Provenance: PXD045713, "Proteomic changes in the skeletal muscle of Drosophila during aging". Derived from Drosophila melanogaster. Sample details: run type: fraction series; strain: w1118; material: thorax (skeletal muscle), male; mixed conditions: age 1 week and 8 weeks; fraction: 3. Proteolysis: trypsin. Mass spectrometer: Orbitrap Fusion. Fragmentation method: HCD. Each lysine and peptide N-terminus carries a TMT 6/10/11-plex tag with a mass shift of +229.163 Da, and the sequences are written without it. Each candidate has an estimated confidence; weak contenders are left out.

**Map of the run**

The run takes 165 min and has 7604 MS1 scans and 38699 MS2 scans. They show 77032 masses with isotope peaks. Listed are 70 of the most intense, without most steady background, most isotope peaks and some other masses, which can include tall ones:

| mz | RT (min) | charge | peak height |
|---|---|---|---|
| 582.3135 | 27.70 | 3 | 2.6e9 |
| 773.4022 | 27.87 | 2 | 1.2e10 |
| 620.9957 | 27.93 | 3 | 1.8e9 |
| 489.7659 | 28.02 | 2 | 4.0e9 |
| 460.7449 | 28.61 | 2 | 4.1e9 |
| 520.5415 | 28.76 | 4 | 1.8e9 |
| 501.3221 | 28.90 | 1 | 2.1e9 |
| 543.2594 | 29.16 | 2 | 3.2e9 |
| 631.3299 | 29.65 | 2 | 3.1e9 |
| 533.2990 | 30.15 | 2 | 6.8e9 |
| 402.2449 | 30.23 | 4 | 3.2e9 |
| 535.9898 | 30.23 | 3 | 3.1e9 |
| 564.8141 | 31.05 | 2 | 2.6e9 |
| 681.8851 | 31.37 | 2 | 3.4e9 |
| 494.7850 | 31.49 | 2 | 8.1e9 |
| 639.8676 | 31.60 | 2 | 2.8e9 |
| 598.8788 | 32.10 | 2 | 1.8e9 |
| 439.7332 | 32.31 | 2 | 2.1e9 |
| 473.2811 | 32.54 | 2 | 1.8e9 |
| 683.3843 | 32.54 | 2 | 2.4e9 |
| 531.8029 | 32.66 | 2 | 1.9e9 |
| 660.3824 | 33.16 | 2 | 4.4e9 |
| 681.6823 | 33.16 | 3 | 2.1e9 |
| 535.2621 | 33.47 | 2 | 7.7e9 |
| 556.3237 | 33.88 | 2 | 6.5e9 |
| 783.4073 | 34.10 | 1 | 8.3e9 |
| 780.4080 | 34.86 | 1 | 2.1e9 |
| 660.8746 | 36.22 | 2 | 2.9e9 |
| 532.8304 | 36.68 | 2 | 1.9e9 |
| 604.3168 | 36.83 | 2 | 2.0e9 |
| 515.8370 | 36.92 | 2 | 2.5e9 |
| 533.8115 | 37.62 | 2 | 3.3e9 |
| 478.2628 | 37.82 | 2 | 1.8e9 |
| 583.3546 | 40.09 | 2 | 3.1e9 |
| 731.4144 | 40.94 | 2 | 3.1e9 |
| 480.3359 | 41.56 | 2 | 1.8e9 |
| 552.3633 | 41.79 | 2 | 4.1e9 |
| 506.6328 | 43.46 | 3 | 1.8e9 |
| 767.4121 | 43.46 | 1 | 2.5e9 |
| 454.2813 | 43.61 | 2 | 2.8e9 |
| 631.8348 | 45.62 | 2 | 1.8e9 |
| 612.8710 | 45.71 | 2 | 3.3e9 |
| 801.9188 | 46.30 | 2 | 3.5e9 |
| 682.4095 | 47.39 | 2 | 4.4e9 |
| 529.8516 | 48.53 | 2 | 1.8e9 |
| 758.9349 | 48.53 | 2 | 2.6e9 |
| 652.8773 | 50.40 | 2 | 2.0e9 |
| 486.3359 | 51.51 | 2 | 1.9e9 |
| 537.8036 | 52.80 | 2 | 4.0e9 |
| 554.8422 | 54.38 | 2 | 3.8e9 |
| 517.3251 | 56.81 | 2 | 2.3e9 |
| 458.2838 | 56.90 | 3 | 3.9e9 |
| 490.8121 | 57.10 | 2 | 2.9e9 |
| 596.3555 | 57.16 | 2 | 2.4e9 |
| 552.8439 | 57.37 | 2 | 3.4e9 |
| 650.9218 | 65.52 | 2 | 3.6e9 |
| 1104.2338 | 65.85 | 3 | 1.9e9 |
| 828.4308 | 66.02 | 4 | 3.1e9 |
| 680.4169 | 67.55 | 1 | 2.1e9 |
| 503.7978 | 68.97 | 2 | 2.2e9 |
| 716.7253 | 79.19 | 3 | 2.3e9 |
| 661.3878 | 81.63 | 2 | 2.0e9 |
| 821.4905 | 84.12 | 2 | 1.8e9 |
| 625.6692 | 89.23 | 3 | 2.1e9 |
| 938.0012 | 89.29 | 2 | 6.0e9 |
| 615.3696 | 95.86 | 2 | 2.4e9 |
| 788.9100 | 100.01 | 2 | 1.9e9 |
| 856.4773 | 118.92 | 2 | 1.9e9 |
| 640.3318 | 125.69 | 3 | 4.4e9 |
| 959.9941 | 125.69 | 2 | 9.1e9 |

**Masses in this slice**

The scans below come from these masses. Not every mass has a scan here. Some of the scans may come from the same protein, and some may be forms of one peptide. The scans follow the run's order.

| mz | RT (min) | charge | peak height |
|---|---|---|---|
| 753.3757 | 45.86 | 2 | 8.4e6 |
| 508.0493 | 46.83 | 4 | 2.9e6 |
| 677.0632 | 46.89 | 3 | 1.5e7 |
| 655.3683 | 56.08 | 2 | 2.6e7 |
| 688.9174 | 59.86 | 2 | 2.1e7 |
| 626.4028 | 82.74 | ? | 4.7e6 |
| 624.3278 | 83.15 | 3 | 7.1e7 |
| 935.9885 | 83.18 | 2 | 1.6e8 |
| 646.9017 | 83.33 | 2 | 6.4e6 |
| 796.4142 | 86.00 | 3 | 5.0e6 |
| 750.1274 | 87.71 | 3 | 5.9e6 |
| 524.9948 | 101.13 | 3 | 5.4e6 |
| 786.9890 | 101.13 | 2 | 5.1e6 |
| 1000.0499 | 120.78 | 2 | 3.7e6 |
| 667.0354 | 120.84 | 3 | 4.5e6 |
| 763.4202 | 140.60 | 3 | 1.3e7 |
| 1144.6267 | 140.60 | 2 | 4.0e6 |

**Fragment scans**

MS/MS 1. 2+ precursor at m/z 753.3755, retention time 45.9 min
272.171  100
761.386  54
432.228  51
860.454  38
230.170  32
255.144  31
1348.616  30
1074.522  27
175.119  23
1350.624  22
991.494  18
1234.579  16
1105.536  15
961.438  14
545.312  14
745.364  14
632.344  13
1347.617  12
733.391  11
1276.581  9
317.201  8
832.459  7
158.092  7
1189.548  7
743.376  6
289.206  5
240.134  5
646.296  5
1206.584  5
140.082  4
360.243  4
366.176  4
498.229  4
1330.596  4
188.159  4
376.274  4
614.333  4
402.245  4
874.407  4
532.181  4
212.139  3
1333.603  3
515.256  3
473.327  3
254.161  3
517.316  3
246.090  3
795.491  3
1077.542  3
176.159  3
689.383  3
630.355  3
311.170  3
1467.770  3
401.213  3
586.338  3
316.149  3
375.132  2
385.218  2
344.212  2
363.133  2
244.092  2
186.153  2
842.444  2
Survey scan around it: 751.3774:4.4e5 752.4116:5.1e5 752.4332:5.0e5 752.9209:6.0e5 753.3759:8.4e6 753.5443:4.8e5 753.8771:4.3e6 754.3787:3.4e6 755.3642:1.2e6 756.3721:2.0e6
Peptide candidates:
* SDISEVMNEPR [very strong]
Matched peaks: 158.092 (y1-NH3+) | 175.119 (y1+) | 230.170 (tag ion) | 244.092 (int. NE) | 246.090 (int. MN) | 254.161 (y2-H2O+) | 255.144 (y2-NH3+) | 272.171 (y2+) | 289.206 (a1+) | 316.149 (int. DIS) | 317.201 (b1+) | 375.132 (int. MNE) | 401.213 (y3+) | 432.228 (b2+) | 498.229 (y4-NH3+) | 515.256 (y4+) | 517.316 (a3+) | 545.312 (b3+) | 614.333 (b4-H2O+) | 632.344 (b4+) | 646.296 (y5+) | 733.391 (a5+) | 743.376 (b5-H2O+) | 745.364 (y6+) | 761.386 (b5+) | 832.459 (a6+) | 842.444 (b6-H2O+) | 860.454 (b6+) | 874.407 (y7+) | 961.438 (y8+) | 991.494 (b7+) | 1074.522 (y9+) | 1077.542 (a8+) | 1105.536 (b8+) | 1189.548 (y10+) | 1206.584 (a9+) | 1234.579 (b9+)

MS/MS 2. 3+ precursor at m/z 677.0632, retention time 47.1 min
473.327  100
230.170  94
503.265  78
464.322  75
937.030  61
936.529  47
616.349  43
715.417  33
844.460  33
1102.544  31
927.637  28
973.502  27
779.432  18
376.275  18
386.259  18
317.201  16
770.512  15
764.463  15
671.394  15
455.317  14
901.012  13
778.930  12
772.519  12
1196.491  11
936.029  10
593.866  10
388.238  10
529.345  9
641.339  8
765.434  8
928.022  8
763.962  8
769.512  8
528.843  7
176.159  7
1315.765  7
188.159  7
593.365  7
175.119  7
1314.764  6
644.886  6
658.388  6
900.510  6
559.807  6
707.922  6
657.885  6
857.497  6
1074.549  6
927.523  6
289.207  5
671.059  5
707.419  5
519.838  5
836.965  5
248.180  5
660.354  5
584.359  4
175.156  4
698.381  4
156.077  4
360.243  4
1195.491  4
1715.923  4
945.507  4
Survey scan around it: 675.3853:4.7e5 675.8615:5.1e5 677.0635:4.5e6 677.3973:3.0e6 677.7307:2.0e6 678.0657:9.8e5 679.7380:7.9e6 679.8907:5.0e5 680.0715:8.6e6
Peptide candidates:
* SADLVEEEPKPK [very strong]
Matched peaks: 230.170 (tag ion) | 289.207 (a1+) | 317.201 (b1+) | 360.243 (a2+) | 376.275 (y1+) | 388.238 (b2+) | 455.317 (y2-H2O+) | 464.322 (y4++) | 473.327 (y2+) | 503.265 (b3+) | 519.838 (y5-H2O++) | 528.843 (y5++) | 529.345 (y5++ isotope) | 584.359 (y6-H2O++) | 593.365 (y6++) | 593.866 (y6++ isotope) | 616.349 (b4+) | 657.885 (y7++) | 658.388 (y7++ isotope) | 671.059 (precursor-H2O+++) | 671.394 (precursor-NH3+++) | 707.419 (y8++) | 707.922 (y8++ isotope) | 715.417 (b5+) | 763.962 (y9++) | 778.930 (b10++) | 779.432 (b10++ isotope) | 844.460 (b6+) | 927.637 (y4+) | 945.507 (a7+) | 973.502 (b7+) | 1074.549 (a8+) | 1102.544 (b8+) | 1314.764 (y7+) | 1315.765 (y7+ isotope)

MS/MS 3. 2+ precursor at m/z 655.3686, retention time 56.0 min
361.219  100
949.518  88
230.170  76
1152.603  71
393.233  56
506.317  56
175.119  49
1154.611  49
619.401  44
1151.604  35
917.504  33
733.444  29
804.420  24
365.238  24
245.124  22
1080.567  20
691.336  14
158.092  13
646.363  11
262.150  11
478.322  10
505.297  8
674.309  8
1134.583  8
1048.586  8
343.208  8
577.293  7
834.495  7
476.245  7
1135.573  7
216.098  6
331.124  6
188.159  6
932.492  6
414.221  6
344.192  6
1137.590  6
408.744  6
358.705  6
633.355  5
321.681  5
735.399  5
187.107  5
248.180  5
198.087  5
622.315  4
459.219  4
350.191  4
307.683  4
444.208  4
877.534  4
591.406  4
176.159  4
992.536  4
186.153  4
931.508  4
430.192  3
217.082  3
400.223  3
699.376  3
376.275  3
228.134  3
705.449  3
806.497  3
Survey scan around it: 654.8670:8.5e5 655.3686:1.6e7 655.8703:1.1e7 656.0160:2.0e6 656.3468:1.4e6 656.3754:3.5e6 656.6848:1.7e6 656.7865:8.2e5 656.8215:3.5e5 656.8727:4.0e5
Peptide candidates:
* YLLNTDVSR [very strong]
Matched peaks: 158.092 (y1-NH3+) | 175.119 (y1+) | 187.107 (int. VS) | 198.087 (int. NT-H2O) | 216.098 (int. NT) | 217.082 (int. TD) | 228.134 (int. LN) | 230.170 (tag ion) | 245.124 (y2-NH3+) | 262.150 (y2+) | 331.124 (int. NTD) | 343.208 (y3-H2O+) | 344.192 (y3-NH3+) | 361.219 (y3+) | 365.238 (a1+) | 393.233 (b1+) | 430.192 (int. NTDV) | 444.208 (int. LNTD) | 459.219 (y4-NH3+) | 476.245 (y4+) | 478.322 (a2+) | 506.317 (b2+) | 577.293 (y5+) | 591.406 (a3+) | 619.401 (b3+) | 646.363 (precursor-H2O++) | 674.309 (y6-NH3+) | 691.336 (y6+) | 705.449 (a4+) | 733.444 (b4+) | 804.420 (y7+) | 806.497 (a5+) | 834.495 (b5+) | 917.504 (y8+) | 931.508 (b6-H2O+) | 932.492 (b6-NH3+) | 949.518 (b6+) | 1048.586 (b7+)

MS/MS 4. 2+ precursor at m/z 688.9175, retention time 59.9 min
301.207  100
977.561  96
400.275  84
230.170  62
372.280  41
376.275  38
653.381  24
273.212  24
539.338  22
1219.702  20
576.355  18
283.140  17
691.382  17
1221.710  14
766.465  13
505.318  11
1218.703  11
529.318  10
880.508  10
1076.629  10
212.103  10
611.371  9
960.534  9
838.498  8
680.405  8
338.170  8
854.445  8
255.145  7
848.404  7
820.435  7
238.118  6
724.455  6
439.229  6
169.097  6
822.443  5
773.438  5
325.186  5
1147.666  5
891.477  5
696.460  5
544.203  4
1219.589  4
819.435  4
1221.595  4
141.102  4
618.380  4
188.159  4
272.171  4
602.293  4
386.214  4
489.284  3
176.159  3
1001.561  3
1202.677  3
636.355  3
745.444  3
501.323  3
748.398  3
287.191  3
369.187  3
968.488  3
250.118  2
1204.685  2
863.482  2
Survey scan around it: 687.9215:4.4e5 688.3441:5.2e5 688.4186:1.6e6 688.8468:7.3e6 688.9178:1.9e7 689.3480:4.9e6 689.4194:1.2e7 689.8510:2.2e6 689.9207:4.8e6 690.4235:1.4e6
Peptide candidates:
* AVPNLNYK [very strong]
Matched peaks: 212.103 (int. PN) | 230.170 (tag ion) | 273.212 (a1+) | 301.207 (b1+) | 325.186 (int. PNL) | 372.280 (a2+) | 376.275 (y1+) | 400.275 (b2+) | 439.229 (int. PNLN) | 489.284 (y6++) | 539.338 (y2+) | 602.293 (int. PNLNY) | 611.371 (b4+) | 636.355 (y3-NH3+) | 653.381 (y3+) | 680.405 (precursor-NH3++) | 696.460 (a5+) | 724.455 (b5+) | 766.465 (y4+) | 838.498 (b6+) | 863.482 (y5-NH3+) | 880.508 (y5+) | 960.534 (y6-NH3+) | 977.561 (y6+) | 1001.561 (b7+) | 1076.629 (y7+)

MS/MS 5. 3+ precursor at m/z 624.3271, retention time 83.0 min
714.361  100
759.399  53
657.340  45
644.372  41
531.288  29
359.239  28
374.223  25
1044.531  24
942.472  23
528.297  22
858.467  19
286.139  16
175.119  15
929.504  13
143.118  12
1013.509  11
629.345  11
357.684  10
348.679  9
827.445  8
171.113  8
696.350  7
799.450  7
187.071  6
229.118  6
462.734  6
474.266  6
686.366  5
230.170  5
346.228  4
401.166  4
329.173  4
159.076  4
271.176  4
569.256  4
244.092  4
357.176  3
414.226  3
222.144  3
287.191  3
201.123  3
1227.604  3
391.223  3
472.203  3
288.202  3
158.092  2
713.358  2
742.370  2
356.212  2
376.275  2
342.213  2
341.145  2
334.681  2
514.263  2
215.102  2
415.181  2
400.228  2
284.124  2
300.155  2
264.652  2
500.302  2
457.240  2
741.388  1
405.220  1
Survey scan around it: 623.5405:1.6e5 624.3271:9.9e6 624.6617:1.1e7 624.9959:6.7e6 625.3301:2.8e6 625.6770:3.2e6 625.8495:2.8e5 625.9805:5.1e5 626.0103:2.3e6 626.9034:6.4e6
Peptide candidates:
* GSPGEGIDAVDLGDALR [very strong]
Matched peaks: 143.118 (int. GI-CO) | 158.092 (y1-NH3+) | 159.076 (int. GE-CO) | 171.113 (int. GI) | 175.119 (y1+) | 187.071 (int. GE) | 201.123 (int. ID-CO) | 215.102 (int. VD) | 229.118 (int. ID) | 230.170 (tag ion) | 244.092 (int. GEG) | 271.176 (y2-NH3+) | 284.124 (int. PGE) | 286.139 (int. GID) | 287.191 (b1+) | 288.202 (y2+) | 300.155 (int. EGI) | 341.145 (int. PGEG) | 342.213 (y3-NH3+) | 346.228 (a2+) | 356.212 (b2-H2O+) | 357.176 (int. GEGI) | 359.239 (y3+) | 374.223 (b2+) | 401.166 (int. DAVD) | 415.181 (int. EGID) | 457.240 (y4-NH3+) | 474.266 (y4+) | 500.302 (a4+) | 514.263 (y5-NH3+) | 528.297 (b4+) | 531.288 (y5+) | 569.256 (int. PGEGID) | 629.345 (a5+) | 644.372 (y6+) | 657.340 (b5+) | 686.366 (a6+) | 696.350 (b6-H2O+) | 714.361 (b6+) | 741.388 (y7-H2O+) | 742.370 (y7-NH3+) | 759.399 (y7+) | 799.450 (a7+) | 827.445 (b7+) | 858.467 (y8+) | 929.504 (y9+) | 942.472 (b8+) | 1013.509 (b9+) | 1044.531 (y10+) | 1227.604 (b11+)

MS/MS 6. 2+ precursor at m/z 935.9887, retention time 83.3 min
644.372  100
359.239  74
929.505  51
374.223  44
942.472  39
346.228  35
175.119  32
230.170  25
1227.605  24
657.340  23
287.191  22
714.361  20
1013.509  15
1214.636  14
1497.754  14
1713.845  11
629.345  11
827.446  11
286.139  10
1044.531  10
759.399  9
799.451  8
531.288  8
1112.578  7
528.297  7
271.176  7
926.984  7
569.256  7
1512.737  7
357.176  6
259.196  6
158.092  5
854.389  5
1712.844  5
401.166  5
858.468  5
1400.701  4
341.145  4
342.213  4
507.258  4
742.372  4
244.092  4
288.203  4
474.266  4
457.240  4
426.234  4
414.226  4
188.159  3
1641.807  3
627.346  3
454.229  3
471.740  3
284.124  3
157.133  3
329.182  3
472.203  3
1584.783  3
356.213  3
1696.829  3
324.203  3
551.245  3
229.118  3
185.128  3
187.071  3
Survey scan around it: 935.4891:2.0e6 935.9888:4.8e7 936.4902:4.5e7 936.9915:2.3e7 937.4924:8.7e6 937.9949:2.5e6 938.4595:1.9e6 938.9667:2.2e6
Same neutral mass as scan 5, in a different charge state and at about the same time. Recurring here: that scan's y3+, y4+, y5+, y6+, y7+, y8+, y9+ and y10+.
Peptide candidates:
* GSPGEGIDAVDLGDALR [very strong]
Matched peaks: 157.133 (int. AL-CO) | 158.092 (y1-NH3+) | 175.119 (y1+) | 185.128 (int. AL) | 187.071 (int. GE) | 229.118 (int. ID) | 230.170 (tag ion) | 244.092 (int. GEG) | 259.196 (a1+) | 271.176 (y2-NH3+) | 284.124 (int. PGE) | 286.139 (int. GID) | 287.191 (b1+) | 288.203 (y2+) | 341.145 (int. PGEG) | 342.213 (y3-NH3+) | 346.228 (a2+) | 356.213 (b2-H2O+) | 357.176 (int. GEGI) | 359.239 (y3+) | 374.223 (b2+) | 401.166 (int. DAVD) | 454.229 (int. PGEGI) | 457.240 (y4-NH3+) | 474.266 (y4+) | 528.297 (b4+) | 531.288 (y5+) | 569.256 (int. PGEGID) | 627.346 (y6-NH3+) | 629.345 (a5+) | 644.372 (y6+) | 657.340 (b5+) | 714.361 (b6+) | 742.372 (y7-NH3+) | 759.399 (y7+) | 799.451 (a7+) | 827.446 (b7+) | 858.468 (y8+) | 926.984 (precursor-H2O++) | 929.505 (y9+) | 942.472 (b8+) | 1013.509 (b9+) | 1044.531 (y10+) | 1112.578 (b10+) | 1214.636 (y12+) | 1227.605 (b11+) | 1400.701 (y14+) | 1497.754 (y15+) | 1512.737 (b14+) | 1584.783 (y16+)

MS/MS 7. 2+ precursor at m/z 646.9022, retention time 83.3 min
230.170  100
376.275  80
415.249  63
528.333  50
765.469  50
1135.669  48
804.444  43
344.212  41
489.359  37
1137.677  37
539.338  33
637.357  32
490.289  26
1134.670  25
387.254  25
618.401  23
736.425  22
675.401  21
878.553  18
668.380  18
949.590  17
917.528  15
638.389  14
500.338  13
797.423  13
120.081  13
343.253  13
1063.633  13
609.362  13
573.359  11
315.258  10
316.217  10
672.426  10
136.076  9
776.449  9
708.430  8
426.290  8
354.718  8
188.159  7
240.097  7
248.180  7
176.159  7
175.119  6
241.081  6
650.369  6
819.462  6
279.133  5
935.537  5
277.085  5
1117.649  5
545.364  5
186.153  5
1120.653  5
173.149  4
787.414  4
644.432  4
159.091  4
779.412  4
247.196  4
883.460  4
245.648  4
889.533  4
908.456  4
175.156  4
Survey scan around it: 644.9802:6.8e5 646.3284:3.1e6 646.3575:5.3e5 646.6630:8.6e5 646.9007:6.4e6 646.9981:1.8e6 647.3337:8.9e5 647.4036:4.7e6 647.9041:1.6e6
Peptide candidates:
* NAIFELK [very strong]
Matched peaks: 120.081 (imm(F)) | 230.170 (tag ion) | 316.217 (a1+) | 344.212 (b1+) | 376.275 (y1+) | 387.254 (a2+) | 415.249 (b2+) | 489.359 (y2+) | 500.338 (a3+) | 528.333 (b3+) | 618.401 (y3+) | 638.389 (precursor-NH3++) | 675.401 (b4+) | 765.469 (y4+) | 776.449 (a5+) | 787.414 (b5-NH3+) | 804.444 (b5+) | 878.553 (y5+) | 889.533 (a6+) | 917.528 (b6+) | 949.590 (y6+)

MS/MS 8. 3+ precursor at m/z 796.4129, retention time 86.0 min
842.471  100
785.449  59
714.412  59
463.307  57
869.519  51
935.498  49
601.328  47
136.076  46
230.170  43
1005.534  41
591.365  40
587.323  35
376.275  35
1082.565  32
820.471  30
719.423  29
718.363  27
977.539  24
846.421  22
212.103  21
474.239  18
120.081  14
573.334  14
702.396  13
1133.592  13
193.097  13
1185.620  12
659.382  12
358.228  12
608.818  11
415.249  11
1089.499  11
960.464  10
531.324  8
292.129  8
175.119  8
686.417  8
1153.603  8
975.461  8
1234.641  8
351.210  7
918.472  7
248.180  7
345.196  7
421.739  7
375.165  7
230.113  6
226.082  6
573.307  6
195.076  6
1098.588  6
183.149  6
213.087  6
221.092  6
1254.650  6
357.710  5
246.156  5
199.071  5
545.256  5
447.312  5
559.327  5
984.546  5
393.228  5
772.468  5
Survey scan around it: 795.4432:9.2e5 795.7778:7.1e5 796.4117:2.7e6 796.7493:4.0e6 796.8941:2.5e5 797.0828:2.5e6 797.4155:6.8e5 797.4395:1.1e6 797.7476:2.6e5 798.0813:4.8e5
Peptide candidates:
* DEIMQNELSNDPIQTAIAR [strong]
Matched peaks: 175.119 (y1+) | 230.170 (tag ion) | 246.156 (y2+) | 345.196 (b1+) | 474.239 (b2+) | 531.324 (y5+) | 559.327 (a3+) | 587.323 (b3+) | 659.382 (y6+) | 718.363 (b4+) | 772.468 (y7+) | 846.421 (b5+) | 869.519 (y8+) | 960.464 (b6+) | 984.546 (y9+) | 1089.499 (b7+) | 1098.588 (y10+) | 1185.620 (y11+)

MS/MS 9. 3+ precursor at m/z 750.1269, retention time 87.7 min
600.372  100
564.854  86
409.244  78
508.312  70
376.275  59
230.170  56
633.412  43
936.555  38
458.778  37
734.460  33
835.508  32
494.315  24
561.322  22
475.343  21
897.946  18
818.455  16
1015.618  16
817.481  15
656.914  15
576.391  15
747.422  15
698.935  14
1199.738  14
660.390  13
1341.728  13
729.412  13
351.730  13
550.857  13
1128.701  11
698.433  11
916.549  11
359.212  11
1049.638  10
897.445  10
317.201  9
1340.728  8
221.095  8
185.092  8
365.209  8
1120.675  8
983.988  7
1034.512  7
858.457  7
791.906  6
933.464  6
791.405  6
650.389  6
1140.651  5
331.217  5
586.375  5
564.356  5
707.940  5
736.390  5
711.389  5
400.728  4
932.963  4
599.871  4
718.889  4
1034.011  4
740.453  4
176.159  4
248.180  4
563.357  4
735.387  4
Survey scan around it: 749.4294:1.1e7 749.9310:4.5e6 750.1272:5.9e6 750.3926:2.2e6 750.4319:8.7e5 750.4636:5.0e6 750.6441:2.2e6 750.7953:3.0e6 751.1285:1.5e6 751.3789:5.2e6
Peptide candidates:
* KDDVVLAITTTGTVK [very strong]
Matched peaks: 230.170 (tag ion) | 351.730 (b2++) | 376.275 (y1+) | 400.728 (b3-NH3++) | 409.244 (b3++) | 458.778 (b4++) | 475.343 (y2+) | 508.312 (b5++) | 564.854 (b6++) | 576.391 (y3+) | 600.372 (b7++) | 633.412 (y4+) | 656.914 (b8++) | 698.433 (b9-H2O++) | 698.935 (b9-H2O++ isotope) | 707.940 (y12-NH3++) | 734.460 (y5+) | 817.481 (b3+) | 835.508 (y6+) | 916.549 (b4+) | 936.555 (y7+) | 1015.618 (b5+) | 1049.638 (y8+) | 1120.675 (y9+) | 1128.701 (b6+) | 1199.738 (b7+)

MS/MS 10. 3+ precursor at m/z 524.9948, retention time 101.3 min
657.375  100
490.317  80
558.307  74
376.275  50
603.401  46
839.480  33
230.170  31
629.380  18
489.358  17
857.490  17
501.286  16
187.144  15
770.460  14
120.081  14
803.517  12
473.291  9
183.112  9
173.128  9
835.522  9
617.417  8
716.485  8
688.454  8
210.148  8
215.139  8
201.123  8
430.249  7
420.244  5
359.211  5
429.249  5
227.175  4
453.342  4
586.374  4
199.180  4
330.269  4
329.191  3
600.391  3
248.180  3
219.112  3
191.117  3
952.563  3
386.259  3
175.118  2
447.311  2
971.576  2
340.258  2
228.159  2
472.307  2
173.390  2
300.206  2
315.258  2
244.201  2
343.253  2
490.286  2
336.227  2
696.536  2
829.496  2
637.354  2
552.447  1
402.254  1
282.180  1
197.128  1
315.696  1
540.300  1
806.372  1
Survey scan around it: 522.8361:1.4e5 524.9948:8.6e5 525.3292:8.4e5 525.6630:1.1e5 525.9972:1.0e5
Peptide candidates:
* EAAGVISLLNK [very strong]
Matched peaks: 173.128 (int. IS-CO) | 183.112 (int. IS-H2O) | 199.180 (int. LL-CO) | 201.123 (int. IS) | 227.175 (int. LL) | 230.170 (tag ion) | 359.211 (b1+) | 376.275 (y1+) | 402.254 (a2+) | 430.249 (b2+) | 472.307 (y2-H2O+) | 473.291 (a3+) | 490.317 (y2+) | 501.286 (b3+) | 540.300 (b4-H2O+) | 558.307 (b4+) | 586.374 (y3-NH3+) | 603.401 (y3+) | 629.380 (a5+) | 657.375 (b5+) | 716.485 (y4+) | 770.460 (b6+) | 803.517 (y5+) | 829.496 (a7+) | 839.480 (b7-H2O+) | 857.490 (b7+) | 952.563 (b8-H2O+)

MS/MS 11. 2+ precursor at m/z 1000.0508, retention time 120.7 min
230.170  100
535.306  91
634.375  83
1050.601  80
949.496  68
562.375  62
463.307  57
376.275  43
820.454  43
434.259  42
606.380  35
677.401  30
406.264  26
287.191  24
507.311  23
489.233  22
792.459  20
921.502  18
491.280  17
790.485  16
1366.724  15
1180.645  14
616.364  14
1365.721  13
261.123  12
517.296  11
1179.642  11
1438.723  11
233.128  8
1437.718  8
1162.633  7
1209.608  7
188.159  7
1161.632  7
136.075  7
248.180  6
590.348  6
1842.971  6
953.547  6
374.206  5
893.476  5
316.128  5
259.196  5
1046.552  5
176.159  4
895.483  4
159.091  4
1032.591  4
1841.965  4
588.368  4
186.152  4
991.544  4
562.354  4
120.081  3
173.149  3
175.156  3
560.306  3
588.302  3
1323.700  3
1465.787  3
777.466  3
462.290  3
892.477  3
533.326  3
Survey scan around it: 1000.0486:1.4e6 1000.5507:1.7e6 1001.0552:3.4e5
Peptide candidates:
* GFTVWEPYLDVSK [very strong]
Matched peaks: 120.081 (imm(F)) | 136.075 (imm(Y)) | 159.091 (imm(W)) | 230.170 (tag ion) | 233.128 (int. PY-CO) | 259.196 (a1+) | 261.123 (int. PY) | 287.191 (b1+) | 316.128 (int. WE) | 374.206 (int. PYL) | 376.275 (y1+) | 406.264 (a2+) | 434.259 (b2+) | 463.307 (y2+) | 489.233 (int. PYLD) | 507.311 (a3+) | 517.296 (b3-H2O+) | 535.306 (b3+) | 562.375 (y3+) | 588.302 (int. PYLDV) | 606.380 (a4+) | 616.364 (b4-H2O+) | 634.375 (b4+) | 677.401 (y4+) | 790.485 (y5+) | 792.459 (a5+) | 820.454 (b5+) | 921.502 (a6+) | 949.496 (b6+) | 953.547 (y6+) | 991.544 (precursor-NH3++) | 1032.591 (y7-H2O+) | 1046.552 (b7+) | 1050.601 (y7+) | 1161.632 (y8-H2O+) | 1162.633 (y8-H2O+ isotope) | 1179.642 (y8+) | 1180.645 (y8+ isotope) | 1209.608 (b8+) | 1365.721 (y9+) | 1366.724 (y9+ isotope) | 1437.718 (b10+) | 1438.723 (b10+ isotope)

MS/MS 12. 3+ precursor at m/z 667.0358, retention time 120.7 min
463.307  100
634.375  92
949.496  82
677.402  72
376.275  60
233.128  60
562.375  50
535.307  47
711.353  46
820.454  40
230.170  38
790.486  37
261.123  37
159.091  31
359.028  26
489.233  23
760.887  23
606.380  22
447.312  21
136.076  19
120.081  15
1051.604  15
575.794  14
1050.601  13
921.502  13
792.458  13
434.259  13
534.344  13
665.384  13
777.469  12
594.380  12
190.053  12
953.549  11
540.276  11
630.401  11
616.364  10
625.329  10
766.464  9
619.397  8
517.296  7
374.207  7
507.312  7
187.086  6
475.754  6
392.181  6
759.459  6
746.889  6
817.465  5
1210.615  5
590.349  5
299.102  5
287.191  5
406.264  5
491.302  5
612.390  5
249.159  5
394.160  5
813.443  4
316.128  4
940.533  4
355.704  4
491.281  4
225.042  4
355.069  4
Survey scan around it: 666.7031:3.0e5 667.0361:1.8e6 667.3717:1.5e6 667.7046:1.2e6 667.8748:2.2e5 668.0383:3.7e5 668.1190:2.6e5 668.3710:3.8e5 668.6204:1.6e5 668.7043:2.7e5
The same neutral mass as scan 11, in a different charge state and at about the same time. Shared peaks include that scan's b6+, y1+, y2+, y3+, y4+, y5+, y6+ and y7+.
Peptide candidates:
* GFTVWEPYLDVSK [very strong]
Matched peaks: 120.081 (imm(F)) | 136.076 (imm(Y)) | 159.091 (imm(W)) | 230.170 (tag ion) | 233.128 (int. PY-CO) | 261.123 (int. PY) | 287.191 (b1+) | 316.128 (int. WE) | 374.207 (int. PYL) | 376.275 (y1+) | 392.181 (int. YLD) | 406.264 (a2+) | 434.259 (b2+) | 463.307 (y2+) | 489.233 (int. PYLD) | 507.312 (a3+) | 517.296 (b3-H2O+) | 535.307 (b3+) | 562.375 (y3+) | 606.380 (a4+) | 616.364 (b4-H2O+) | 634.375 (b4+) | 677.402 (y4+) | 790.486 (y5+) | 792.458 (a5+) | 820.454 (b5+) | 921.502 (a6+) | 949.496 (b6+) | 953.549 (y6+) | 1050.601 (y7+) | 1051.604 (y7+ isotope)

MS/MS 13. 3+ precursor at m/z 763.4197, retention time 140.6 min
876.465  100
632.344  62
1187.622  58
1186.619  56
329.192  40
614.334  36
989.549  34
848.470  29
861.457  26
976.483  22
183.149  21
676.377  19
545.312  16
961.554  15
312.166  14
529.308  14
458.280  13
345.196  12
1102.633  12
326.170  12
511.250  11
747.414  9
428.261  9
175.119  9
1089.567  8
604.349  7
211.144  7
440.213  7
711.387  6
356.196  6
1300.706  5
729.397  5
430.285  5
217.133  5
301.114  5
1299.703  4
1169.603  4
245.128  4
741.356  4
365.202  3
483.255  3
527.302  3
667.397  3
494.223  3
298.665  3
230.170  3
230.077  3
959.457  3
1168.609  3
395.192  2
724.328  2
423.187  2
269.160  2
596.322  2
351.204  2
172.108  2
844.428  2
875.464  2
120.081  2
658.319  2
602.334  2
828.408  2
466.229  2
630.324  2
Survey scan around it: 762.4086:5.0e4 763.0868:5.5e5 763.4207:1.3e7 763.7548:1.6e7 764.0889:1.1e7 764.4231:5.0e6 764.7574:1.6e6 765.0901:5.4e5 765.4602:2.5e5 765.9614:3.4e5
Peptide candidates:
* DISSPFILPIDNAFTVPGR [very strong]
Matched peaks: 120.081 (imm(F)) | 175.119 (y1+) | 183.149 (int. LP-CO) | 211.144 (int. LP) | 217.133 (int. PF-CO) | 230.077 (int. DN) | 230.170 (tag ion) | 245.128 (int. PF) | 301.114 (int. DNA) | 312.166 (y3-NH3+) | 326.170 (int. PID) | 329.192 (y3+) | 345.196 (b1+) | 365.202 (y7-H2O++) | 428.261 (y4+) | 430.285 (a2+) | 440.213 (int. PIDN) | 458.280 (b2+) | 511.250 (int. PIDNA) | 527.302 (b3-H2O+) | 529.308 (y5+) | 545.312 (b3+) | 604.349 (a4+) | 614.334 (b4-H2O+) | 632.344 (b4+) | 658.319 (int. PIDNAF) | 676.377 (y6+) | 711.387 (b5-H2O+) | 729.397 (b5+) | 747.414 (y7+) | 844.428 (y8-NH3+) | 848.470 (a6+) | 861.457 (y8+) | 876.465 (b6+) | 959.457 (y9-NH3+) | 961.554 (a7+) | 976.483 (y9+) | 989.549 (b7+) | 1089.567 (y10+) | 1102.633 (b8+) | 1168.609 (y11-H2O+) | 1169.603 (y11-NH3+) | 1186.619 (y11+) | 1187.622 (y11+ isotope) | 1299.703 (y12+) | 1300.706 (y12+ isotope)

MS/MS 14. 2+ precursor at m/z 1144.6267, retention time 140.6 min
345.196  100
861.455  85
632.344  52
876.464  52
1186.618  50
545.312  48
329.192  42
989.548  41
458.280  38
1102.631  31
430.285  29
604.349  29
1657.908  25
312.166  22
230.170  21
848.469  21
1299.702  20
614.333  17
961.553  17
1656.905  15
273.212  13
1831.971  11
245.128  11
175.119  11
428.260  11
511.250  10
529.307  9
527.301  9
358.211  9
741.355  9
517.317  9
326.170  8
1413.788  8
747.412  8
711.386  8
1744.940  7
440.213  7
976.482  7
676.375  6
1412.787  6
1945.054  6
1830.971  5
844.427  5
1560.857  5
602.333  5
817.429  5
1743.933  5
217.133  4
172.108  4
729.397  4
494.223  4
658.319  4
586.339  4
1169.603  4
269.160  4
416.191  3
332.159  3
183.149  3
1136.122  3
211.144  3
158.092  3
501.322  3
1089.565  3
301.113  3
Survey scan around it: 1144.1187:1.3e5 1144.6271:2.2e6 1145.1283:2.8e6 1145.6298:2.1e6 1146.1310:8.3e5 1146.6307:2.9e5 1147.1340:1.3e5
Same neutral mass as scan 13, at another charge and at about the same time. Shared peaks include that scan's y5+, y6+, y7+, y8+, y9+, y10+, y11+ and y12+.
Peptide candidates:
* DISSPFILPIDNAFTVPGR [very strong]
Matched peaks: 158.092 (y1-NH3+) | 175.119 (y1+) | 183.149 (int. LP-CO) | 211.144 (int. LP) | 217.133 (int. PF-CO) | 230.170 (tag ion) | 245.128 (int. PF) | 301.113 (int. DNA) | 312.166 (y3-NH3+) | 326.170 (int. PID) | 329.192 (y3+) | 332.159 (int. SPF) | 345.196 (b1+) | 358.211 (int. PFI) | 428.260 (y4+) | 430.285 (a2+) | 440.213 (int. PIDN) | 458.280 (b2+) | 511.250 (int. PIDNA) | 517.317 (a3+) | 527.301 (b3-H2O+) | 529.307 (y5+) | 545.312 (b3+) | 604.349 (a4+) | 614.333 (b4-H2O+) | 632.344 (b4+) | 658.319 (int. PIDNAF) | 676.375 (y6+) | 711.386 (b5-H2O+) | 729.397 (b5+) | 747.412 (y7+) | 844.427 (y8-NH3+) | 848.469 (a6+) | 861.455 (y8+) | 876.464 (b6+) | 961.553 (a7+) | 976.482 (y9+) | 989.548 (b7+) | 1089.565 (y10+) | 1102.631 (b8+) | 1186.618 (y11+) | 1299.702 (y12+) | 1412.787 (y13+) | 1413.788 (y13+ isotope) | 1656.905 (y15+) | 1657.908 (y15+ isotope) | 1743.933 (y16+) | 1744.940 (y16+ isotope) | 1830.971 (y17+) | 1831.971 (y17+ isotope)

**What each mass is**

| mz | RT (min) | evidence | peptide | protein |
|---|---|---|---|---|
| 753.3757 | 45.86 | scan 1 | SDISEVMNEPR | ATP8A |
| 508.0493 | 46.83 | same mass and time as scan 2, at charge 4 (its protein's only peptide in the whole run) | SADLVEEEPKPK | hook (rests on one peptide) |
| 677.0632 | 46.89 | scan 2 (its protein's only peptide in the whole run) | SADLVEEEPKPK | hook (rests on one peptide) |
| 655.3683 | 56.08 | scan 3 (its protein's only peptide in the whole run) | YLLNTDVSR | Aminopeptidase (Q9VAM2) (rests on one peptide) |
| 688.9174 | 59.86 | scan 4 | AVPNLNYK | Rbcn-3B |
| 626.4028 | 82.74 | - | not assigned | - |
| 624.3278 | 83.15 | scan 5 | GSPGEGIDAVDLGDALR | Mlc1 |
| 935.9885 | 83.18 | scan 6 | GSPGEGIDAVDLGDALR | Mlc1 |
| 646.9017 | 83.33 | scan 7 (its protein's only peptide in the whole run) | NAIFELK | CG14722 (rests on one peptide) |
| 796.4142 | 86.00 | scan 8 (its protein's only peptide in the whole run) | DEIMQNELSNDPIQTAIAR | Khc-73 (rests on one peptide) |
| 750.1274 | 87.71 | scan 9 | KDDVVLAITTTGTVK | Rbcn-3B |
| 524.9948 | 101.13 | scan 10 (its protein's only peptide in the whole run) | EAAGVISLLNK | nito (rests on one peptide) |
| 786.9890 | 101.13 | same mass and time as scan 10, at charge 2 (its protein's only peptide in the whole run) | EAAGVISLLNK | nito (rests on one peptide) |
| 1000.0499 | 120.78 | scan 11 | GFTVWEPYLDVSK | Rbcn-3B |
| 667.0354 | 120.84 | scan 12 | GFTVWEPYLDVSK | Rbcn-3B |
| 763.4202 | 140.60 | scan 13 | DISSPFILPIDNAFTVPGR | mEFTu2 |
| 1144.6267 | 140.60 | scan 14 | DISSPFILPIDNAFTVPGR | mEFTu2 |

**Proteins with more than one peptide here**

- Scans 4, 9, 11 and 12: 3 peptides of Rabconnectin-3B, isoform A (Rbcn-3B, Q9W543). These scans cover residues 172-186, 1250-1262 and 1276-1283 of its 1525 residues.